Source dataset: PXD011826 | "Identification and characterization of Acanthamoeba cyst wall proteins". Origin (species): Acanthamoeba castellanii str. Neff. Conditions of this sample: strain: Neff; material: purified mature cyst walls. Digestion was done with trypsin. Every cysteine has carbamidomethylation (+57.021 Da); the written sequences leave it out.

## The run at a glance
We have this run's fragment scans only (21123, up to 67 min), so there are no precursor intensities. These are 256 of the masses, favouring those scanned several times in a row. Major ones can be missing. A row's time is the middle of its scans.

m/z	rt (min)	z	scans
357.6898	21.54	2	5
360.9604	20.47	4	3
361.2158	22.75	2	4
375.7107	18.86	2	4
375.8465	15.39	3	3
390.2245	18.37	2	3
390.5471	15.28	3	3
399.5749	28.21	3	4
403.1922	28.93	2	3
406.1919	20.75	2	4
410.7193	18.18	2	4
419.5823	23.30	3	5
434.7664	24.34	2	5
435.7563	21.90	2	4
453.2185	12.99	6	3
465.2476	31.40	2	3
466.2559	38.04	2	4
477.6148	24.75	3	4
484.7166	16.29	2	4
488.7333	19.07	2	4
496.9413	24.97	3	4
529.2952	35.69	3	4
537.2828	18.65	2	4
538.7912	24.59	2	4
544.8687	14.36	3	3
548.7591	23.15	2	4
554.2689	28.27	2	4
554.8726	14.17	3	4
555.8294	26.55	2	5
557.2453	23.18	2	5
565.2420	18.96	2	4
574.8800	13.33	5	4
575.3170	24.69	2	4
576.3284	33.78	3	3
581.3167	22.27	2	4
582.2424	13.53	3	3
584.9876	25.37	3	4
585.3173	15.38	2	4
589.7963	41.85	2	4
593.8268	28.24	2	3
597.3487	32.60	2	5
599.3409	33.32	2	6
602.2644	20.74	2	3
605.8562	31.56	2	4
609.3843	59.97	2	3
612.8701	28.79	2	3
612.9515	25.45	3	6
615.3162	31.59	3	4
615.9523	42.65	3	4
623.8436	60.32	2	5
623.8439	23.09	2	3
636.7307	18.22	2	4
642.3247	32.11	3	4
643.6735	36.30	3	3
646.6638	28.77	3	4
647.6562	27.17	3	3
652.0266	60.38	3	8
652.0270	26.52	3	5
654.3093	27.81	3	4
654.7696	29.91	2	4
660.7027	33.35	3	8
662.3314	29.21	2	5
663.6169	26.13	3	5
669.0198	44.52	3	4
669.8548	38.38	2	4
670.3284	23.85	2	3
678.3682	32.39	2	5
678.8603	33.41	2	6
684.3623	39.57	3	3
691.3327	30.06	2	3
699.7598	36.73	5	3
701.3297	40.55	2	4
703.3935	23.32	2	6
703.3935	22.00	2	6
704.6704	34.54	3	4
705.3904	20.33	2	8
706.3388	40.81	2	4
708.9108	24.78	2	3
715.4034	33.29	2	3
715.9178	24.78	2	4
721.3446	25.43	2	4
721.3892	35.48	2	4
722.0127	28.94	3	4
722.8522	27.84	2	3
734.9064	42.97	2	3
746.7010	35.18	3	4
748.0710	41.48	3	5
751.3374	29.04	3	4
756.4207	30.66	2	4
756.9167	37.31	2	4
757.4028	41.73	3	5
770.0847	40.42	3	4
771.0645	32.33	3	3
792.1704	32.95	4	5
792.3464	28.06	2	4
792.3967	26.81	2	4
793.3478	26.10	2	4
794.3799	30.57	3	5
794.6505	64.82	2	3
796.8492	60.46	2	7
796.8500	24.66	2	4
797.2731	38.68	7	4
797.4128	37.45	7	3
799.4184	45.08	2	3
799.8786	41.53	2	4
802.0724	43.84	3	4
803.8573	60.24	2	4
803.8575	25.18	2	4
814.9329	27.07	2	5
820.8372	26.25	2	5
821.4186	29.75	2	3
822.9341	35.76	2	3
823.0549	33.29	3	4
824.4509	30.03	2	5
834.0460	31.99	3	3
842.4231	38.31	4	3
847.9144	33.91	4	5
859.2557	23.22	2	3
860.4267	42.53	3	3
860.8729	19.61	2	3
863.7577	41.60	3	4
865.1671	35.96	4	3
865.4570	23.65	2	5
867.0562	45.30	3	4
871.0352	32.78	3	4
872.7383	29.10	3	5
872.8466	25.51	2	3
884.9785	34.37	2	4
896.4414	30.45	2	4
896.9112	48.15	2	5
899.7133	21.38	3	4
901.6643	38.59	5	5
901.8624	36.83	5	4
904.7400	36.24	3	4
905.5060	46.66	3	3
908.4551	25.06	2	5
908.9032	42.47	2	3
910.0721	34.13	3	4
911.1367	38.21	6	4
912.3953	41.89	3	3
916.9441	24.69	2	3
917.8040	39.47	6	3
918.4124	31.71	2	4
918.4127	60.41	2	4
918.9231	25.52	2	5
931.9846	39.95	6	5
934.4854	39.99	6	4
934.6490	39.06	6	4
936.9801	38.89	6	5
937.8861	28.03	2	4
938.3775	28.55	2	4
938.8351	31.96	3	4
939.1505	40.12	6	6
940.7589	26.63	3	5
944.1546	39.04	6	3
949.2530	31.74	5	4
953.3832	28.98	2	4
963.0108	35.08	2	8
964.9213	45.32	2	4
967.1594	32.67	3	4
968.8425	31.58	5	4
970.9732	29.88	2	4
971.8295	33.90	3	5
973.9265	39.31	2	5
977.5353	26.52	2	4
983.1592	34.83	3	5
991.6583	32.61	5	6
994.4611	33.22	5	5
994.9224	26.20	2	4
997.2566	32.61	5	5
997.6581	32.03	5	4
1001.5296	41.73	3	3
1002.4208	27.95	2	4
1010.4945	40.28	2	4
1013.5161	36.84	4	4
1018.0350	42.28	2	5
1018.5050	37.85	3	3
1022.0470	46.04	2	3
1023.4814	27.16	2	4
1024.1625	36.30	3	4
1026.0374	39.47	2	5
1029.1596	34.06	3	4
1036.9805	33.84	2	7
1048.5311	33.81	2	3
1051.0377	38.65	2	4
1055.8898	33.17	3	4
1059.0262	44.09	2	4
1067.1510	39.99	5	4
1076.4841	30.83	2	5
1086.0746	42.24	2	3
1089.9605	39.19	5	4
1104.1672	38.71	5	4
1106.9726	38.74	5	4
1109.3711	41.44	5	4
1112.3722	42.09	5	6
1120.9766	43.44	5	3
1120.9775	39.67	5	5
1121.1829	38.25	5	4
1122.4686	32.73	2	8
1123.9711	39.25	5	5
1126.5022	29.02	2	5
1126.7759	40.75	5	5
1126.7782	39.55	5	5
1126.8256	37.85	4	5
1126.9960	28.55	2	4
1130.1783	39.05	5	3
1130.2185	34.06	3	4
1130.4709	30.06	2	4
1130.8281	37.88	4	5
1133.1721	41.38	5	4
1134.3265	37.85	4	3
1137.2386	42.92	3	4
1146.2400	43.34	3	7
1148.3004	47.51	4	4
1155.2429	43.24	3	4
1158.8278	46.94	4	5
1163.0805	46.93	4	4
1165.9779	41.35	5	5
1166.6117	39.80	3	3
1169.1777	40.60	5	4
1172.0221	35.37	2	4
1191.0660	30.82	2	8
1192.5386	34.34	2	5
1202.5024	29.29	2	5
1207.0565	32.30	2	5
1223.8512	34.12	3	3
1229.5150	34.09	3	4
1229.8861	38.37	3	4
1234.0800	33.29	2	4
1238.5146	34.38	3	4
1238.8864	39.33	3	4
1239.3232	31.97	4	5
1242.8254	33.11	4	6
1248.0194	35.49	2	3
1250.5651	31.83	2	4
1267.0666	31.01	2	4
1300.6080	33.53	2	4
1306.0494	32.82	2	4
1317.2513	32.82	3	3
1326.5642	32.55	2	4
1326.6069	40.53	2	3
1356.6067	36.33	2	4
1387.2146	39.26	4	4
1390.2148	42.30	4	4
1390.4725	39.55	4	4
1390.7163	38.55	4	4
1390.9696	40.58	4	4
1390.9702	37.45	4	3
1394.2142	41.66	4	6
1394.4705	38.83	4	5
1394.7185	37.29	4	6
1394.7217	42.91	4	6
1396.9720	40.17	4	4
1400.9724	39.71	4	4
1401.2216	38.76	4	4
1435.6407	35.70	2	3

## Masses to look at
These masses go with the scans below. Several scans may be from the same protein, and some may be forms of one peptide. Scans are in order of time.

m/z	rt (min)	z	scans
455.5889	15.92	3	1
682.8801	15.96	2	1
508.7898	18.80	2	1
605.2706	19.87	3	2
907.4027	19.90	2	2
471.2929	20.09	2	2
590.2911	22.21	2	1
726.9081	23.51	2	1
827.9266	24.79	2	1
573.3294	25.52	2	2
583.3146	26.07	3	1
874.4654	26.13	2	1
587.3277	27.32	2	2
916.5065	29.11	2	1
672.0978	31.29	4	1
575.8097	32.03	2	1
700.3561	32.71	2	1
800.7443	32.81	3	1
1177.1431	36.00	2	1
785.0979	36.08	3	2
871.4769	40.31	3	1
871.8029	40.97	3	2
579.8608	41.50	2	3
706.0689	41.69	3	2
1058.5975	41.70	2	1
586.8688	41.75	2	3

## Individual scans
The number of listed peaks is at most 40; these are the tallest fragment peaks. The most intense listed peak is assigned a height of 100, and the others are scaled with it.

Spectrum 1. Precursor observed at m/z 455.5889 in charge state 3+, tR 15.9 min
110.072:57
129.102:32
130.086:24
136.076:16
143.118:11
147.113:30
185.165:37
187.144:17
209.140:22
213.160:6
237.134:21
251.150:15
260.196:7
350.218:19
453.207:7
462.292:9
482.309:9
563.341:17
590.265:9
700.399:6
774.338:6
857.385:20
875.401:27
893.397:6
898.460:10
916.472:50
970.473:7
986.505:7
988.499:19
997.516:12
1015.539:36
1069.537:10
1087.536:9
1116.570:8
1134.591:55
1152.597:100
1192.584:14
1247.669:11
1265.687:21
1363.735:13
Plausible peptides:
  VLHVSEHTTTIK	confident
From: CBS domain containing protein (ACA1_215750, L8GR40)
Peak annotations: {"y10": 1152.597, "immonium H": 110.072, "y10-H2O": 1134.591, "y8": 916.472, "a2": 185.165, "y9": 1015.539, "y1-H2O": 129.102, "y1": 147.113, "y1-NH3": 130.086, "internal-HV-CO": 209.140, "y11": 1265.687, "internal-HV": 237.134, "b3": 350.218, "y5": 563.341, "internal-LH": 251.150, "y11-H2O": 1247.669, "y8-H2O": 898.460, "y4": 462.292, "y2": 260.196, "internal-HVSE": 453.207, "b9-H2O": 986.505, "y6": 700.399, "b2": 213.160}

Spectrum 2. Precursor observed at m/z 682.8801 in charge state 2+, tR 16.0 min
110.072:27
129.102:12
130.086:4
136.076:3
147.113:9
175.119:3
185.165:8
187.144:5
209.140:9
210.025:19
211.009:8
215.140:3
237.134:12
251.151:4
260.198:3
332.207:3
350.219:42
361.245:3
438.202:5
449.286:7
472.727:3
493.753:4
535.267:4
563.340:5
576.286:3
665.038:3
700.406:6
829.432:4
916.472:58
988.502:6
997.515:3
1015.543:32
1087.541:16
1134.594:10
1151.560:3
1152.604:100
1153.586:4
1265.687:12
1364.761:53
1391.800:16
Same neutral mass as scan 1, in a different charge state and at about the same time. Shared peaks include scan 1's y1, y2, y5, y6, y8, y9, y10 and y11.
Plausible peptides:
  VLHVSEHTTTIK	confident
From: CBS domain containing protein (ACA1_215750, L8GR40)
Peak annotations: {"y10": 1152.604, "y8": 916.472, "prec": 1364.761, "b3": 350.219, "y9": 1015.543, "immonium H": 110.072, "y11": 1265.687, "internal-HV": 237.134, "y1-H2O": 129.102, "y10-H2O": 1134.594, "y1": 147.113, "internal-HV-CO": 209.140, "a2": 185.165, "b4": 449.286, "y6": 700.406, "internal-TI-CO": 187.144, "y5": 563.340, "y1-NH3": 130.086, "b9-H2O 2+": 493.753, "internal-LH": 251.151, "internal-TI": 215.140, "y3": 361.245, "y2": 260.198, "b3-H2O": 332.207}

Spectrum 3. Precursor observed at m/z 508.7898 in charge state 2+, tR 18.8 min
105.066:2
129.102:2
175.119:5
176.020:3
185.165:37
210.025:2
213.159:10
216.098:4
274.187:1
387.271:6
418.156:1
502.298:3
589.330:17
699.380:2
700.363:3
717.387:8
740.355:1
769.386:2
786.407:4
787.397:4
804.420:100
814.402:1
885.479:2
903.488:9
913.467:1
Plausible peptides:
  LVSQSDIVR	confident
From: CBS domain containing protein (ACA1_215750, L8GR40)
Peak annotations: {"y7": 804.420, "a2": 185.165, "y5": 589.330, "b2": 213.159, "y8": 903.488, "y6": 717.387, "y3": 387.271, "y1": 175.119, "y7-H2O": 786.407, "y7-NH3": 787.397, "internal-SQ": 216.098, "y6-NH3": 700.363, "y4": 502.298, "y6-H2O": 699.380, "y8-H2O": 885.479, "y2": 274.187, "internal-SQSD": 418.156}

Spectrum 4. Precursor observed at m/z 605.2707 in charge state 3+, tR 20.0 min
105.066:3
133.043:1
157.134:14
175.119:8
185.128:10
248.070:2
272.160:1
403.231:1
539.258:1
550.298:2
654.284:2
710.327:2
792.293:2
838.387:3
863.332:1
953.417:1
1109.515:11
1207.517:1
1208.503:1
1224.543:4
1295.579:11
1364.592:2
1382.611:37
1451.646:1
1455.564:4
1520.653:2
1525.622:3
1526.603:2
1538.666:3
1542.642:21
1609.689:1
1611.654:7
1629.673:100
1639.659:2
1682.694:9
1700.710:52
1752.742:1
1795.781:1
Plausible peptides:
  HFSGLSSETN[Deamidated]VDYSNR	leaning
From: mitochondrial processing peptidase (ACA1_296910, L8HK40), if the peptide is right
Peak annotations: {"y1": 175.119, "b14": 1525.622, "b15": 1639.659, "y5": 654.284, "y4": 539.258}

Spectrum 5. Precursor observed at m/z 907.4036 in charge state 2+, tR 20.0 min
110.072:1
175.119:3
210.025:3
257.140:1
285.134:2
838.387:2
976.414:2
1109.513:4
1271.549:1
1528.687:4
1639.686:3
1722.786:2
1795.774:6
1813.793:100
Plausible peptides:
  HFSGLSSETNVDYSNR isolated at M+1	tentative
  HFSGLSSETNVDYSN[Deamidated]R	doubtful
  HFSGLSSETN[Deamidated]VDYSNR	doubtful
A deamidated peptide is hard to tell from a heavier isotope of the unmodified one.
From: mitochondrial processing peptidase (ACA1_296910, L8HK40)
Peak annotations (first sequence): {"y14": 1528.687, "y1": 175.119, "b2": 285.134, "y15 2+": 838.387, "a2": 257.140, "immonium H": 110.072, "y11": 1271.549}

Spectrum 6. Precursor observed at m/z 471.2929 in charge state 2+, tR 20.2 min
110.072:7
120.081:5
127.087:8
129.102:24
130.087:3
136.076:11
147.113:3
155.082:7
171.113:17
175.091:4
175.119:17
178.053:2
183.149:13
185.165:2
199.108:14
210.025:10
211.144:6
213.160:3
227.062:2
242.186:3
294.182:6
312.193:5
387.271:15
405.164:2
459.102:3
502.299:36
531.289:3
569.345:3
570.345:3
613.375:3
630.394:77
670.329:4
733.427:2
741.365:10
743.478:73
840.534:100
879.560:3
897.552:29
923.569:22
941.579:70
Plausible peptides:
  TPLKDVLR	confident
From: CBS domain containing protein (ACA1_215750, L8GR40)
Peak annotations: {"y7": 840.534, "y5": 630.394, "y6": 743.478, "prec": 941.579, "y4": 502.299, "a2": 171.113, "y1": 175.119, "y3": 387.271, "b2": 199.108, "internal-PL-CO": 183.149, "internal-PL": 211.144, "b3-H2O": 294.182, "b3": 312.193, "internal-LK": 242.186, "internal-VL": 213.160, "internal-VL-CO": 185.165}

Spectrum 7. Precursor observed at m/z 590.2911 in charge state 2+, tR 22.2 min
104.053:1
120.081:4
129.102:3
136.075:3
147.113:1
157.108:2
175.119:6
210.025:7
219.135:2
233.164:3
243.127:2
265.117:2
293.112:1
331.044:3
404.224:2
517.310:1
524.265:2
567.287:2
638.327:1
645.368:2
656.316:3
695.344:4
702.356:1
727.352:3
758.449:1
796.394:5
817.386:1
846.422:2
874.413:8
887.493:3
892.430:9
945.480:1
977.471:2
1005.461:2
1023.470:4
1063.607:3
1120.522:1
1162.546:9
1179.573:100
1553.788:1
Plausible peptides:
  RMPAAEAFMR	confident
From: mitochondrial processing peptidase (ACA1_296910, L8HK40)
Peak annotations: {"prec": 1179.573, "y8": 892.430, "b8": 874.413, "y1": 175.119, "y9": 1023.470, "immonium F": 120.081, "b7": 727.352, "b6": 656.316, "y4": 524.265, "a8": 846.422, "b9": 1005.461, "a9": 977.471, "y1-H2O": 157.108, "immonium M": 104.053}

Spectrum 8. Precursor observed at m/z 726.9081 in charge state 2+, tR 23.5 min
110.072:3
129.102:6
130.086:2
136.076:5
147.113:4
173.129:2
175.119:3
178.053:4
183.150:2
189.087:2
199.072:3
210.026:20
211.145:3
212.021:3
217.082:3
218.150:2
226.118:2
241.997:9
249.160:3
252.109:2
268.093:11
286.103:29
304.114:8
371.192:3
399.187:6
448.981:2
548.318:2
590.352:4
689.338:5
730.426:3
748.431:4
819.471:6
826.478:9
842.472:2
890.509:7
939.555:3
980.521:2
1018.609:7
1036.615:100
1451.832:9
Plausible peptides:
  DTSIPLVHTTVAAK	confident
From: mitochondrial processing peptidase (ACA1_296910, L8HK40)
Peak annotations: {"y10": 1036.615, "b3-H2O": 286.103, "y8": 826.478, "b3": 304.114, "y10-H2O": 1018.609, "b4-H2O": 399.187, "y1-H2O": 129.102, "y1": 147.113, "y6": 590.352, "internal-IP": 211.145, "b2-H2O": 199.072, "b2": 217.082, "y9": 939.555, "immonium H": 110.072, "internal-IP-CO": 183.150, "a2": 189.087, "y1-NH3": 130.086, "internal-PLVHT": 548.318, "y2": 218.150}

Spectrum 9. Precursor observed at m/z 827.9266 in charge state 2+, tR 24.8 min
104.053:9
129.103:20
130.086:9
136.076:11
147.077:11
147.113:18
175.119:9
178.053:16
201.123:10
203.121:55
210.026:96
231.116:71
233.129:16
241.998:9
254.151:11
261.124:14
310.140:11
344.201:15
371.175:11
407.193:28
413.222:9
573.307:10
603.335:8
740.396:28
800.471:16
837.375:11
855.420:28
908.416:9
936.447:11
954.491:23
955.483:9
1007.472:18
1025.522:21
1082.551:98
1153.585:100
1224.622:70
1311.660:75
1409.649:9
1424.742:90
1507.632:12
Plausible peptides:
  MVLSAAGAVDHDELVK	confident
From: mitochondrial processing peptidase (ACA1_296910, L8HK40)
Peak annotations: {"y11": 1153.585, "y10": 1082.551, "y14": 1424.742, "y13": 1311.660, "b2": 231.116, "y12": 1224.622, "a2": 203.121, "y7": 855.420, "y6": 740.396, "y8": 954.491, "y9": 1025.522, "y1-H2O": 129.103, "y1": 147.113, "b3": 344.201, "internal-LS": 201.123, "b6": 573.307, "b4-H2O": 413.222, "y1-NH3": 130.086, "immonium M": 104.053, "y5": 603.335}

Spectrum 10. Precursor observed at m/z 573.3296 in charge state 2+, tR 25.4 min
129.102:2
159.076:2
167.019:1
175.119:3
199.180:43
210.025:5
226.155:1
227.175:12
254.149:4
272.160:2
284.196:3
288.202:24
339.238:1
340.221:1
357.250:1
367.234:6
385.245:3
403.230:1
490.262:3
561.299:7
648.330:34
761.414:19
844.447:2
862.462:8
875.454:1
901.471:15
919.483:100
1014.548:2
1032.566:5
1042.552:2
Plausible peptides:
  LIGTISASDLR	confident
From: CBS domain containing protein (ACA1_215750, L8GR40)
Peak annotations: {"y9": 919.483, "a2": 199.180, "y6": 648.330, "y2": 288.202, "y7": 761.414, "y9-H2O": 901.471, "b2": 227.175, "y8": 862.462, "y5": 561.299, "b4-H2O": 367.234, "y10": 1032.566, "internal-IGT-H2O": 254.149, "b4": 385.245, "y1": 175.119, "b3": 284.196, "y4": 490.262, "y8-H2O": 844.447, "internal-IGT": 272.160, "y10-H2O": 1014.548, "internal-GT": 159.076, "a4": 357.250, "y3": 403.230}

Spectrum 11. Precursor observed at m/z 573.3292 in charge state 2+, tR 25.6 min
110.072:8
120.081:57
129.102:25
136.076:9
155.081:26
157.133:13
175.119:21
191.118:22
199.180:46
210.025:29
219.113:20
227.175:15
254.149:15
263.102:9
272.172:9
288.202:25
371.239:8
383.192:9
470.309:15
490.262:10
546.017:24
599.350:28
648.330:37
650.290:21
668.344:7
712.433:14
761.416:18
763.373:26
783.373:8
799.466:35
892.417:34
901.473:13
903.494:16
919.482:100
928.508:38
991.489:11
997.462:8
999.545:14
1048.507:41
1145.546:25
The same precursor as scan 10 and at about the same time. Recurring here: scan 10's b2, y1, y2, y4, y6, y7 and y9.
Plausible peptides:
  LIGTISASDLR	confident
From: CBS domain containing protein (ACA1_215750, L8GR40)
Peak annotations: {"y9": 919.482, "a2": 199.180, "y6": 648.330, "y2": 288.202, "y1": 175.119, "y7": 761.416, "b2": 227.175, "y9-H2O": 901.473, "y4": 490.262}
Apparently also in the isolation window: FAESLEVVPR, 2+, precursor 573.81. Ions: b2 219.113, y2 272.172, y3 371.239, y4 470.309, y5 599.350, y6 712.433, y7 799.466, y8 928.508, y9 999.545

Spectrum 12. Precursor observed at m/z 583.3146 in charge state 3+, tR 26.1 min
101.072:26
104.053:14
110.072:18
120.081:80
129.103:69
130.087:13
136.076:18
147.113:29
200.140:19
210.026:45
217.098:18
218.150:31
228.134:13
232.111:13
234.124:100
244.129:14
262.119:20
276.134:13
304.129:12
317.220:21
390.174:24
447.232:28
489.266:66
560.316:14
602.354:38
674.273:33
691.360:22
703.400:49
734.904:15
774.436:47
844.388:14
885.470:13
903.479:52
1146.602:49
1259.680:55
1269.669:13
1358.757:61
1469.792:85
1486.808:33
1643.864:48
Plausible peptides:
  NFQVLDKEATLGDVAK	confident
From: CBS domain containing protein (ACA1_215750, L8GR40)
Peak annotations: {"a2": 234.124, "y14-NH3": 1469.792, "immonium F": 120.081, "y1-H2O": 129.103, "y5": 489.266, "y13": 1358.757, "b11": 1259.680, "y9": 903.479, "y7": 703.400, "y8": 774.436, "y6": 602.354, "y14": 1486.808, "y2": 218.150, "y1": 147.113, "immonium Q": 101.072, "b3": 390.174, "y3": 317.220, "b2": 262.119, "y2-H2O": 200.140, "y14-H2O 2+": 734.904, "internal-DK": 244.129, "y9-H2O": 885.470, "internal-FQ": 276.134, "y1-NH3": 130.087, "internal-QV": 228.134}

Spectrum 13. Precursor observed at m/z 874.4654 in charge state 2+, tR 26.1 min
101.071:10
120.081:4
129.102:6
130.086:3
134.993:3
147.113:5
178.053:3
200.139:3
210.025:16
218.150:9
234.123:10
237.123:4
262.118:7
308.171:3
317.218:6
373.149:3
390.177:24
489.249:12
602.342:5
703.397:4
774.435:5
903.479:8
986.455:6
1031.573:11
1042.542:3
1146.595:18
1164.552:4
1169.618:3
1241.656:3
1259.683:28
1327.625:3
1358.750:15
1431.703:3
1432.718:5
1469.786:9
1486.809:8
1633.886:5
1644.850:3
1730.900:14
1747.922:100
Same neutral mass as scan 12, at another charge and at about the same time. Recurring here: scan 12's y1, y2, y3, y7, y8, y9, y13 and y14.
Plausible peptides:
  NFQVLDKEATLGDVAK	confident
From: CBS domain containing protein (ACA1_215750, L8GR40)
Peak annotations: {"prec": 1747.922, "b3": 390.177, "y13": 1358.750, "b4": 489.249, "y10": 1031.573, "immonium Q": 101.071, "a2": 234.123, "y14-NH3": 1469.786, "y2": 218.150, "y9": 903.479, "y14": 1486.809, "b2": 262.118, "y1-H2O": 129.102, "y3": 317.218, "y8": 774.435, "y1": 147.113, "y15": 1633.886, "y7": 703.397, "immonium F": 120.081, "b3-NH3": 373.149, "b13": 1431.703, "y2-H2O": 200.139, "b11-H2O": 1241.656, "y1-NH3": 130.086}

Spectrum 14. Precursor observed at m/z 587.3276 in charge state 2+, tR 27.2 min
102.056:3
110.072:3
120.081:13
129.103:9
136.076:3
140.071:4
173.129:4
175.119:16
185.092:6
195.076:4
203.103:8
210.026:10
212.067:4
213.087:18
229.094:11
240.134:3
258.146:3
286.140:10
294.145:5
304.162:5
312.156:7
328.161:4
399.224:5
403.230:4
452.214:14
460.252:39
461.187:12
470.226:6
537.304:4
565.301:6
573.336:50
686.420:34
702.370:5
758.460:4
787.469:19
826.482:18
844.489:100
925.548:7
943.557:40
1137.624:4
Plausible peptides:
  NNVSALAVLDR isolated at M+2	confident
From: CBS domain containing protein (ACA1_215750, L8GR40)
Peak annotations: {"y8": 844.489, "y5": 573.336, "y9": 943.557, "y6": 686.420, "y8-H2O": 826.482, "y1": 175.119, "b2": 229.094, "y9-H2O": 925.548, "internal-AVLD": 399.224, "y3": 403.230, "b3": 328.161, "b2-NH3": 212.067, "internal-VSA-H2O": 240.134, "internal-VSA": 258.146}

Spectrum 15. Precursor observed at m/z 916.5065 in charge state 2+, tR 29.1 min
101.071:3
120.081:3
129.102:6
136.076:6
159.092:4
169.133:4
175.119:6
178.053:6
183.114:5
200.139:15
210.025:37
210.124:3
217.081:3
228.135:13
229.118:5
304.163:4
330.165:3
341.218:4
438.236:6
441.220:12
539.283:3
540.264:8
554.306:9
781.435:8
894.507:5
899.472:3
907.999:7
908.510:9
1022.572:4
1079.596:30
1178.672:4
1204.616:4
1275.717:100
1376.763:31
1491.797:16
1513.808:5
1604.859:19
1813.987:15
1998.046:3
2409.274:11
Plausible peptides:
  QVLN[Deamidated]TPVGQLNIIHER	confident
From: CBS domain containing protein (ACA1_215750, L8GR40)
Peak annotations: {"y11": 1275.717, "y12": 1376.763, "y9": 1079.596, "y14": 1604.859, "y13": 1491.797, "a2": 200.139, "b2": 228.135, "y3": 441.220, "y4": 554.306, "b5-NH3": 540.264, "y6": 781.435, "prec-NH3 2+": 907.999, "y1": 175.119, "b4-H2O": 438.236, "y7": 894.507, "internal-LN[Deamidated]": 229.118, "y2": 304.163, "y10": 1178.672, "y8": 1022.572, "b3": 341.218, "b2-H2O": 210.124, "internal-LN[Deamidated]T": 330.165, "b5-H2O": 539.283, "a1": 101.071, "internal-N[Deamidated]T": 217.081}

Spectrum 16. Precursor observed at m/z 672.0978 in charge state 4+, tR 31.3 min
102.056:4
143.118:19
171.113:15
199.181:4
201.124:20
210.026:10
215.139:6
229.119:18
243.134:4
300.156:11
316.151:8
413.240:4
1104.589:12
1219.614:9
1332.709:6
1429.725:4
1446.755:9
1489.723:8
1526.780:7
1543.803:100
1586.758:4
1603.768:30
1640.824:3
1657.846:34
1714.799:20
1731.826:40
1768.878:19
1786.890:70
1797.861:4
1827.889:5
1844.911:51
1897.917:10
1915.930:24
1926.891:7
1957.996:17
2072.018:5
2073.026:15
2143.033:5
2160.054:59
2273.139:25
Plausible peptides:
  AVEIISDIIQNSNLKEDDVERER	fairly confident
From: mitochondrial processing peptidase (ACA1_296910, L8HK40)
Peak annotations: {"y18": 2160.054, "y15": 1844.911, "y14": 1731.826, "y13": 1603.768, "y19": 2273.139, "internal-IS": 201.124, "y14-NH3": 1714.799, "a2": 143.118, "internal-VE": 229.119, "y16": 1957.996, "b2": 171.113, "y17": 2073.026, "b3": 300.156, "y12": 1489.723, "internal-ISD": 316.151, "internal-EI-CO": 215.139, "y18-NH3": 2143.033, "y15-NH3": 1827.889, "b4": 413.240, "immonium E": 102.056, "internal-EI": 243.134}

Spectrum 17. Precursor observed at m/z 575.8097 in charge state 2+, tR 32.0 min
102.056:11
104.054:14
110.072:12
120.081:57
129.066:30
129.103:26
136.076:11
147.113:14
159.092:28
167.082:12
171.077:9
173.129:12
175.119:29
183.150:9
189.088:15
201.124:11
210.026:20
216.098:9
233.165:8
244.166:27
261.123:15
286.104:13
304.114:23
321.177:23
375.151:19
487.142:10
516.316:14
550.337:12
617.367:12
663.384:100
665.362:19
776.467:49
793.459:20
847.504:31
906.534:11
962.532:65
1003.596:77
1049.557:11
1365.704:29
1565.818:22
Plausible peptides:
  TSDAIFEVLR	confident
From: mitochondrial processing peptidase (ACA1_296910, L8HK40)
Peak annotations: {"y5": 663.384, "y8": 962.532, "immonium F": 120.081, "y6": 776.467, "y7": 847.504, "y1": 175.119, "b3": 304.114, "b4": 375.151, "b2": 189.088, "y4": 516.316, "b3-H2O": 286.104, "y9": 1049.557, "immonium E": 102.056, "b2-H2O": 171.077}

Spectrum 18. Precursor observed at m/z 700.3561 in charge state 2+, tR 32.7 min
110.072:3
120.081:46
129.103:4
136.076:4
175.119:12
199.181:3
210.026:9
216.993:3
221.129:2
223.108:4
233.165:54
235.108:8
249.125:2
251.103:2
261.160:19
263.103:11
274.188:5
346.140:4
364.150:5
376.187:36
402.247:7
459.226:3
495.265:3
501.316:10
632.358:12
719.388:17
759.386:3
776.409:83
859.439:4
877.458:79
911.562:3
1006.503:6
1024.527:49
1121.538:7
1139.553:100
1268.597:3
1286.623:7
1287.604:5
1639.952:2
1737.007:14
Plausible peptides:
  LFDFTGSMVQVR	confident
From: mitochondrial processing peptidase (ACA1_296910, L8HK40)
Peak annotations: {"y10": 1139.553, "y7": 776.409, "y8": 877.458, "a2": 233.165, "y9": 1024.527, "immonium F": 120.081, "b3": 376.187, "b2": 261.160, "y6": 719.388, "y5": 632.358, "y1": 175.119, "internal-FD": 263.103, "y4": 501.316, "internal-FD-CO": 235.108, "y3": 402.247, "y10-H2O": 1121.538, "y11": 1286.623, "y2": 274.188, "internal-DFT": 364.150, "internal-DFT-H2O": 346.140, "y7-NH3": 759.386, "internal-FT": 249.125, "internal-FT-CO": 221.129}

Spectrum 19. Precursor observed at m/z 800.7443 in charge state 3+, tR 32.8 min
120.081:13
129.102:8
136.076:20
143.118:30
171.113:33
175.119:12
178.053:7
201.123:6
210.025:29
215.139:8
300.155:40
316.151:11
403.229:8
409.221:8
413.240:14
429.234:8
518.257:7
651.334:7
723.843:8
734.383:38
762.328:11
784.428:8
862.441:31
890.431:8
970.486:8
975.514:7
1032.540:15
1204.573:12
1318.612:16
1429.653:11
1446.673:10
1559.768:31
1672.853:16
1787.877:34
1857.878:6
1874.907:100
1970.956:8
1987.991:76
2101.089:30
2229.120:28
Against scan 16, this peptide measures about 285.15 Da lighter. Recurring here: scan 16's b2, b3 and b4. Shifted by that mass: scan 16's y12 to 1204.573 (y10 here), y13 to 1318.612 (y11 here), y14 to 1446.673 (y12 here), y15 to 1559.768 (y13 here), y16 to 1672.853 (y14 here).
Plausible peptides:
  AVEIISDIIQNSNLKEDDVER	confident
From: mitochondrial processing peptidase (ACA1_296910, L8HK40)
Peak annotations: {"y16": 1874.907, "y17": 1987.991, "b3": 300.155, "y15": 1787.877, "b2": 171.113, "y13": 1559.768, "a2": 143.118, "y18": 2101.089, "y14": 1672.853, "y11": 1318.612, "b4": 413.240, "y1": 175.119, "y10": 1204.573, "y6": 762.328, "y12-NH3": 1429.653, "internal-ISD": 316.151, "y12": 1446.673, "internal-IISD": 429.234, "y7": 890.431, "y12 2+": 723.843, "y17-NH3": 1970.956, "y3": 403.229, "y4": 518.257, "internal-IS": 201.123, "y16-NH3": 1857.878}

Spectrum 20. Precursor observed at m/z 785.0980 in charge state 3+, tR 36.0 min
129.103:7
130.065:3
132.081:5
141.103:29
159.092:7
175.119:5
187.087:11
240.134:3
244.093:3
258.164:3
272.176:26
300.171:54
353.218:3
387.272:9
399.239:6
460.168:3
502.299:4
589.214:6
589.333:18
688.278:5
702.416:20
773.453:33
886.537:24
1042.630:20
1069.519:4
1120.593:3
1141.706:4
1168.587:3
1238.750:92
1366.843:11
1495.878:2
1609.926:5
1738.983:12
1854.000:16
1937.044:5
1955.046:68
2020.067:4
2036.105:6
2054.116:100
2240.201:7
Plausible peptides:
  LWVTDENEKPVGVLALSDVIR	confident
From: CBS domain containing protein (ACA1_215750, L8GR40)
Peak annotations: {"y19": 2054.116, "y12": 1238.750, "y18": 1955.046, "b2": 300.171, "y7": 773.453, "a2": 272.176, "y8": 886.537, "y6": 702.416, "y10": 1042.630, "y5": 589.333, "y17": 1854.000, "y16": 1738.983, "y13": 1366.843, "y3": 387.272, "y20": 2240.201, "immonium W": 159.092, "y19-H2O": 2036.105, "b3": 399.239, "y1": 175.119, "y18-H2O": 1937.044, "y15": 1609.926, "y4": 502.299, "y11": 1141.706, "internal-EN": 244.093, "internal-TDEN": 460.168, "internal-PVGV": 353.218, "y20 2+": 1120.593, "y14": 1495.878}

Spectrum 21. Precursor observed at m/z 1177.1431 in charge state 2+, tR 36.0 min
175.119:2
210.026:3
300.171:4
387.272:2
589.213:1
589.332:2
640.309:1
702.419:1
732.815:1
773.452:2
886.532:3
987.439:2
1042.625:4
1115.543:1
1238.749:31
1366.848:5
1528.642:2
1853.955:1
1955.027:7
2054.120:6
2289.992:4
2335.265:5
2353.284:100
Same neutral mass as scan 20, at another charge and at about the same time. The peaks in common include scan 20's y6, y7, y8, y10, y12, y13, y18 and y19.
Plausible peptides:
  LWVTDENEKPVGVLALSDVIR	confident
From: CBS domain containing protein (ACA1_215750, L8GR40)
Peak annotations: {"prec": 2353.284, "y12": 1238.749, "y18": 1955.027, "y19": 2054.120, "y13": 1366.848, "b2": 300.171, "y10": 1042.625, "y8": 886.532, "y3": 387.272, "y7": 773.452, "y1": 175.119, "b8": 987.439, "y5": 589.332, "b9": 1115.543, "y6": 702.419}

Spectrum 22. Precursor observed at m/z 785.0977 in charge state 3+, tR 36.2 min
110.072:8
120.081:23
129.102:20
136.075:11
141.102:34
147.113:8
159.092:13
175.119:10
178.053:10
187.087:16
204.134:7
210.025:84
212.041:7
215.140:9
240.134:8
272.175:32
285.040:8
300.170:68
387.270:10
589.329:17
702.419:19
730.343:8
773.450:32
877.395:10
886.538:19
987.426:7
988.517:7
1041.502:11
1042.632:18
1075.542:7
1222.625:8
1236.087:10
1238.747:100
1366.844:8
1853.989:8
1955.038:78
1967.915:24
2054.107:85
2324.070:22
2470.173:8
Same neutral mass as scan 21, in a different charge state and at about the same time. Shared peaks include that scan's y6, y7, y8, y10, y12, y13, y18 and y19.
Plausible peptides:
  LWVTDENEKPVGVLALSDVIR	confident
From: CBS domain containing protein (ACA1_215750, L8GR40)
Peak annotations: {"y12": 1238.747, "y19": 2054.107, "y18": 1955.038, "b2": 300.170, "y7": 773.450, "a2": 272.175, "y8": 886.538, "y6": 702.419, "y10": 1042.632, "y5": 589.329, "immonium W": 159.092, "y3": 387.270, "y1": 175.119, "y17": 1853.989, "y13": 1366.844}

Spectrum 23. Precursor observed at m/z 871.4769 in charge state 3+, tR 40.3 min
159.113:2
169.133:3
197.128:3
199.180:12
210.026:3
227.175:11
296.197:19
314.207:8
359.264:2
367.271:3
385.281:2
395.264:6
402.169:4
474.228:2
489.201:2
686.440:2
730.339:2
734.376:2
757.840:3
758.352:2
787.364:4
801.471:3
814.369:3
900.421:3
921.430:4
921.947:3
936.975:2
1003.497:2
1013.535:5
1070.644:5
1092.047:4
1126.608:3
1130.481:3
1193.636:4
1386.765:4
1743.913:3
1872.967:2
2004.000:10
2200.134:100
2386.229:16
Plausible peptides:
  ILSVPVMENDKGCVGLVDVLDLVK	confident
From: CBS domain containing protein (ACA1_215750, L8GR40)
Peak annotations: {"y20": 2200.134, "b3-H2O": 296.197, "y22": 2386.229, "a2": 199.180, "b2": 227.175, "y18": 2004.000, "b3": 314.207, "b4-H2O": 395.264, "y10": 1070.644, "y13": 1386.765, "y20-NH3 2+": 1092.047, "y16": 1743.913, "y7": 801.471, "internal-VP": 197.128, "internal-VP-CO": 169.133, "y6": 686.440, "y3": 359.264, "y17": 1872.967}

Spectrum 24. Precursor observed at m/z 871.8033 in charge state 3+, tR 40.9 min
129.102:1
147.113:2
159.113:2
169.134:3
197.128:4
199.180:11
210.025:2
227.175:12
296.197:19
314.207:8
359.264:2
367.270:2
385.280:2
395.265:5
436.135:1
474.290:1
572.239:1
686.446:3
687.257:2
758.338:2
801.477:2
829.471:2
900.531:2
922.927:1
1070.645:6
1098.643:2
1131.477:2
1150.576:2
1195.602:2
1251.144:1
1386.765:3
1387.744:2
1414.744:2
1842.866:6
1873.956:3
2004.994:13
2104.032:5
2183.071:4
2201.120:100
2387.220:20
Compared with scan 23, the neutral mass is about 0.98 Da heavier. Shared peaks include scan 23's b2, b3, y3, y6, y7, y10 and y13. Shifted by that mass: that scan's y17 to 1873.956, y18 to 2004.994, y20 to 2201.120, y22 to 2387.220.
Plausible peptides:
  ILSVPVMEN[Deamidated]DKGCVGLVDVLDLVK	fairly confident
From: CBS domain containing protein (ACA1_215750, L8GR40)
Peak annotations: {"y20": 2201.120, "y22": 2387.220, "b3-H2O": 296.197, "y18": 2004.994, "b2": 227.175, "a2": 199.180, "b3": 314.207, "y10": 1070.645, "b4-H2O": 395.265, "internal-VP": 197.128, "y17": 1873.956, "y13": 1386.765, "y6": 686.446, "internal-VP-CO": 169.134, "y7": 801.477, "y3": 359.264, "y1": 147.113, "y8": 900.531, "y1-H2O": 129.102, "internal-PVMEN[Deamidated]": 572.239, "y4": 474.290}

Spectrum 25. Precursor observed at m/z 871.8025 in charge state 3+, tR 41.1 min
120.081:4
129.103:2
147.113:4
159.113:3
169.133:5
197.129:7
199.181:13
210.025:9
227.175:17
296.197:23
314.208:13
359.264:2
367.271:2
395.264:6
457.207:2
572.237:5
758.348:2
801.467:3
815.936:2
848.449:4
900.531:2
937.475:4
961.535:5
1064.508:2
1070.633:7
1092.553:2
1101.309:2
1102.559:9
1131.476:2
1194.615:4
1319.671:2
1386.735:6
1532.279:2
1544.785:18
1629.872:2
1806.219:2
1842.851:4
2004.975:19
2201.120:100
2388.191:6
Same precursor as scan 24 and at about the same time. Recurring here: that scan's y1, y3, y7, y8, y10, y13, y18 and y20.
Plausible peptides:
  ILSVPVMEN[Deamidated]DKGCVGLVDVLDLVK	leaning
From: CBS domain containing protein (ACA1_215750, L8GR40), if the peptide is right
Peak annotations: {"y20": 2201.120, "b3-H2O": 296.197, "y18": 2004.975, "b2": 227.175, "b3": 314.208, "a2": 199.181, "y10": 1070.633, "internal-VP": 197.129, "b4-H2O": 395.264, "y13": 1386.735, "internal-VP-CO": 169.133, "internal-PVMEN[Deamidated]": 572.237, "y17 2+": 937.475, "y1": 147.113, "y7": 801.467, "y20-NH3 2+": 1092.553, "y8": 900.531, "internal-PVME": 457.207, "y15": 1629.872, "y1-H2O": 129.103, "y3": 359.264}

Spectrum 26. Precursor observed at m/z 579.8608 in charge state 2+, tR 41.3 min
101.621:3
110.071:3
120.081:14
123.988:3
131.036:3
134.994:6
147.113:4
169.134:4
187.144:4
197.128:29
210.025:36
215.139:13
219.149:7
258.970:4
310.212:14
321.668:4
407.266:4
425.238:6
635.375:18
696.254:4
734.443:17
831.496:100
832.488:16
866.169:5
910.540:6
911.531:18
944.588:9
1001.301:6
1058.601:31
Plausible peptides:
  LTLPVLDFLK	confident
From: CBS domain containing protein (ACA1_215750, L8GR40)
Peak annotations: {"y7": 831.496, "b2-H2O": 197.128, "y5": 635.375, "y6": 734.443, "b3-H2O": 310.212, "immonium F": 120.081, "b2": 215.139, "y8": 944.588, "internal-PVLD": 425.238, "a2": 187.144, "y3": 407.266, "y1": 147.113}

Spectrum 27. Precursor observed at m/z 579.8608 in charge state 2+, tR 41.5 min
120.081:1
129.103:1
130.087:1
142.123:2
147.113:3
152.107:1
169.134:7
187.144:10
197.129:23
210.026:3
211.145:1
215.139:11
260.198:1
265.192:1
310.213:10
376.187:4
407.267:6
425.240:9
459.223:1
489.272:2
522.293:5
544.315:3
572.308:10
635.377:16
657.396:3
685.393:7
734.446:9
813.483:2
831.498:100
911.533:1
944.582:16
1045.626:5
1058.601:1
The same precursor as scan 26 and at about the same time. Recurring here: that scan's b2, y1, y3, y5, y6, y7 and y8.
Plausible peptides:
  LTLPVLDFLK	confident
From: CBS domain containing protein (ACA1_215750, L8GR40)
Peak annotations: {"y7": 831.498, "b2-H2O": 197.129, "y5": 635.377, "y8": 944.582, "b2": 215.139, "b3-H2O": 310.213, "internal-PVLDF": 572.308, "a2": 187.144, "internal-PVLD": 425.240, "y6": 734.446, "internal-PVLDFL": 685.393, "y3": 407.267, "y9": 1045.626, "y4": 522.293, "internal-LDF": 376.187, "y1": 147.113, "y7-H2O": 813.483, "internal-LDFL": 489.272, "internal-LP": 211.145, "y2": 260.198, "y1-NH3": 130.087, "immonium F": 120.081, "y1-H2O": 129.103}

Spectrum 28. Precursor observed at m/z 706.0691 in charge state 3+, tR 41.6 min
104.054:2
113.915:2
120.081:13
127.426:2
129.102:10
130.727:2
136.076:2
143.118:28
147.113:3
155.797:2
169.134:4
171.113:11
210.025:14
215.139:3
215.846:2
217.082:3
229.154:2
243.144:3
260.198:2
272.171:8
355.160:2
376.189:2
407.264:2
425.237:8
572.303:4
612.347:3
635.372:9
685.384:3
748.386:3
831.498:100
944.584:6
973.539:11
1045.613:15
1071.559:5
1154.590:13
Relative to scan 26, this peptide measures about 957.48 Da heavier. Shared peaks include that scan's y1, y3, y5, y7 and y8.
Plausible peptides:
  GITDESLNKLTLPVLDFLK	fairly confident
From: CBS domain containing protein (ACA1_215750, L8GR40)
Peak annotations: {"y7": 831.498, "a2": 143.118, "y9": 1045.613, "b11-H2O": 1154.590, "immonium F": 120.081, "y17 2+": 973.539, "b2": 171.113, "y1-H2O": 129.102, "y5": 635.372, "internal-PVLD": 425.237, "y8": 944.584, "b10": 1071.559, "internal-PVLDF": 572.303, "y1": 147.113, "internal-TD": 217.082, "internal-NK": 243.144, "internal-IT": 215.139, "y2": 260.198, "y3": 407.264, "internal-LDF": 376.189}

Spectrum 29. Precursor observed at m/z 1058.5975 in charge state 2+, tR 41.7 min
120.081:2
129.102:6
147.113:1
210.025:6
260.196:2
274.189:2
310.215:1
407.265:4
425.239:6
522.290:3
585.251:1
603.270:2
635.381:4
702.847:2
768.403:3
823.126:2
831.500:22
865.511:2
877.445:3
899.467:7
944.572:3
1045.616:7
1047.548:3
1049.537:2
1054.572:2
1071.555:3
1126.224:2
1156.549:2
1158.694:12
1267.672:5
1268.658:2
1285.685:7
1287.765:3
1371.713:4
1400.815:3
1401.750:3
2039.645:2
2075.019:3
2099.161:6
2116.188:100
The same neutral mass as scan 28, in a different charge state and at about the same time. The peaks in common include that scan's b10, y1, y2, y3, y5, y7, y8 and y9.
Plausible peptides:
  GITDESLNKLTLPVLDFLK	confident
From: CBS domain containing protein (ACA1_215750, L8GR40)
Peak annotations: {"prec": 2116.188, "y7": 831.500, "y10": 1158.694, "y9": 1045.616, "b12": 1285.685, "internal-PVLD": 425.239, "y1-H2O": 129.102, "b12-H2O": 1267.672, "y3": 407.265, "y5": 635.381, "y4": 522.290, "y8": 944.572, "b10": 1071.555, "y2": 260.196, "immonium F": 120.081, "y15 2+": 865.511, "b12-NH3": 1268.658, "b6": 603.270, "b6-H2O": 585.251, "y1": 147.113}

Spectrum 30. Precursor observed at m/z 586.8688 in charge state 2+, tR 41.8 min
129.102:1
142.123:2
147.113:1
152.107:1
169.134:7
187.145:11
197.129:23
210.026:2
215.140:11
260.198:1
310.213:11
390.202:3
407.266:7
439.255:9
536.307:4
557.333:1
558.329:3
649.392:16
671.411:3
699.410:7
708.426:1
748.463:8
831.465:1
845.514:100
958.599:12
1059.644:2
Plausible peptides: no confident match

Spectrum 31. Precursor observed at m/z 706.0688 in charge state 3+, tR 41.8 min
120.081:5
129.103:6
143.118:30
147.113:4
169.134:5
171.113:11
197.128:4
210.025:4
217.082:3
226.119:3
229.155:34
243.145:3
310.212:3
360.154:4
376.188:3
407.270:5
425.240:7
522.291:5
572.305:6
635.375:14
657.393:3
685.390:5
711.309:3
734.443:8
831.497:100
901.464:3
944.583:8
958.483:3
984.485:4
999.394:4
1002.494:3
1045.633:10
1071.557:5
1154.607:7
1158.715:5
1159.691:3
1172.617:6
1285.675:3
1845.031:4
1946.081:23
Same precursor as scan 28 and at about the same time. Shared peaks include scan 28's b2, b10, y1, y3, y5, y7, y8 and y9.
Plausible peptides:
  GITDESLNKLTLPVLDFLK	confident
From: CBS domain containing protein (ACA1_215750, L8GR40)
Peak annotations: {"y7": 831.497, "a2": 143.118, "y17": 1946.081, "y5": 635.375, "b2": 171.113, "y9": 1045.633, "y6": 734.443, "y8": 944.583, "b11-H2O": 1154.607, "internal-PVLD": 425.240, "b11": 1172.617, "internal-PVLDF": 572.305, "y1-H2O": 129.103, "immonium F": 120.081, "y4": 522.291, "internal-PVLDFL": 685.390, "internal-PV-CO": 169.134, "b10": 1071.557, "y3": 407.270, "y10": 1158.715, "internal-PV": 197.128, "y16": 1845.031, "y1": 147.113, "internal-TD": 217.082, "b9": 958.483, "internal-LDF": 376.188, "internal-NK": 243.145, "internal-LPV": 310.212}

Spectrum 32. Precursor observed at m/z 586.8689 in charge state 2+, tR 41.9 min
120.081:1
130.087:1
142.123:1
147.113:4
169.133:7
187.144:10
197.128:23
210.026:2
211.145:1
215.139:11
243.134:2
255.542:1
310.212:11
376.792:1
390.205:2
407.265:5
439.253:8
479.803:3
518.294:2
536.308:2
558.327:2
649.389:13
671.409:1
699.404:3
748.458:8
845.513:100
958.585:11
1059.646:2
Plausible peptides: no peptide assigned

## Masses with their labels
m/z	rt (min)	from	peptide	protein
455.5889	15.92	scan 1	VLHVSEHTTTIK	CBS domain containing protein (L8GR40)
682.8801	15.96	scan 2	VLHVSEHTTTIK	CBS domain containing protein (L8GR40)
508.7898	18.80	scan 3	LVSQSDIVR	CBS domain containing protein (L8GR40)
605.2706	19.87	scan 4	HFSGLSSETN[Deamidated]VDYSNR (uncertain)	mitochondrial processing peptidase (L8HK40), if the peptide is right
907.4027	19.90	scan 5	HFSGLSSETNVDYSNR isolated at M+1 (uncertain)	mitochondrial processing peptidase (L8HK40)
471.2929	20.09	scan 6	TPLKDVLR	CBS domain containing protein (L8GR40)
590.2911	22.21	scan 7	RMPAAEAFMR	mitochondrial processing peptidase (L8HK40)
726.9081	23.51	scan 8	DTSIPLVHTTVAAK	mitochondrial processing peptidase (L8HK40)
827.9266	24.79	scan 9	MVLSAAGAVDHDELVK	mitochondrial processing peptidase (L8HK40)
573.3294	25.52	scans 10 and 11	LIGTISASDLR	CBS domain containing protein (L8GR40)
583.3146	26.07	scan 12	NFQVLDKEATLGDVAK	CBS domain containing protein (L8GR40)
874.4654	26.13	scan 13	NFQVLDKEATLGDVAK	CBS domain containing protein (L8GR40)
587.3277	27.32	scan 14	NNVSALAVLDR isolated at M+2	CBS domain containing protein (L8GR40)
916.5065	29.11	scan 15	QVLN[Deamidated]TPVGQLNIIHER	CBS domain containing protein (L8GR40)
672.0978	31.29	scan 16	AVEIISDIIQNSNLKEDDVERER	mitochondrial processing peptidase (L8HK40)
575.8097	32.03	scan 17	TSDAIFEVLR	mitochondrial processing peptidase (L8HK40)
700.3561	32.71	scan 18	LFDFTGSMVQVR	mitochondrial processing peptidase (L8HK40)
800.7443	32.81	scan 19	AVEIISDIIQNSNLKEDDVER	mitochondrial processing peptidase (L8HK40)
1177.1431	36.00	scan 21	LWVTDENEKPVGVLALSDVIR	CBS domain containing protein (L8GR40)
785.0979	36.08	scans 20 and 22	LWVTDENEKPVGVLALSDVIR	CBS domain containing protein (L8GR40)
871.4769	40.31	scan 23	ILSVPVMENDKGCVGLVDVLDLVK	CBS domain containing protein (L8GR40)
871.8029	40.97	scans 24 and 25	ILSVPVMEN[Deamidated]DKGCVGLVDVLDLVK	CBS domain containing protein (L8GR40)
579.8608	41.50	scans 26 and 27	LTLPVLDFLK	CBS domain containing protein (L8GR40)
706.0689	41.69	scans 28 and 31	GITDESLNKLTLPVLDFLK	CBS domain containing protein (L8GR40)
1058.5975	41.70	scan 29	GITDESLNKLTLPVLDFLK	CBS domain containing protein (L8GR40)
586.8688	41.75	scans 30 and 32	unknown	-

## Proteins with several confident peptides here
- Scans 1, 2, 3, 6, 10, 11, 12, 13, 14, 15, 20, 21, 22, 23, 24, 26, 27, 28, 29 and 31: 11 peptides of CBS domain containing protein (ACA1_215750, L8GR40). These scans cover residues 25-32, 39-62, 110-125, 144-152, 164-191, 199-209, 213-242 and 276-296 of its 300 residues. Scan 25 may belong here too.
- Scans 5, 7, 8, 9, 16, 17, 18 and 19: 8 peptides of mitochondrial processing peptidase (ACA1_296910, L8HK40). These scans cover residues 152-174, 238-253, 258-273, 276-301, 374-383 and 432-441 of its 570 residues. Scan 4 may belong here too.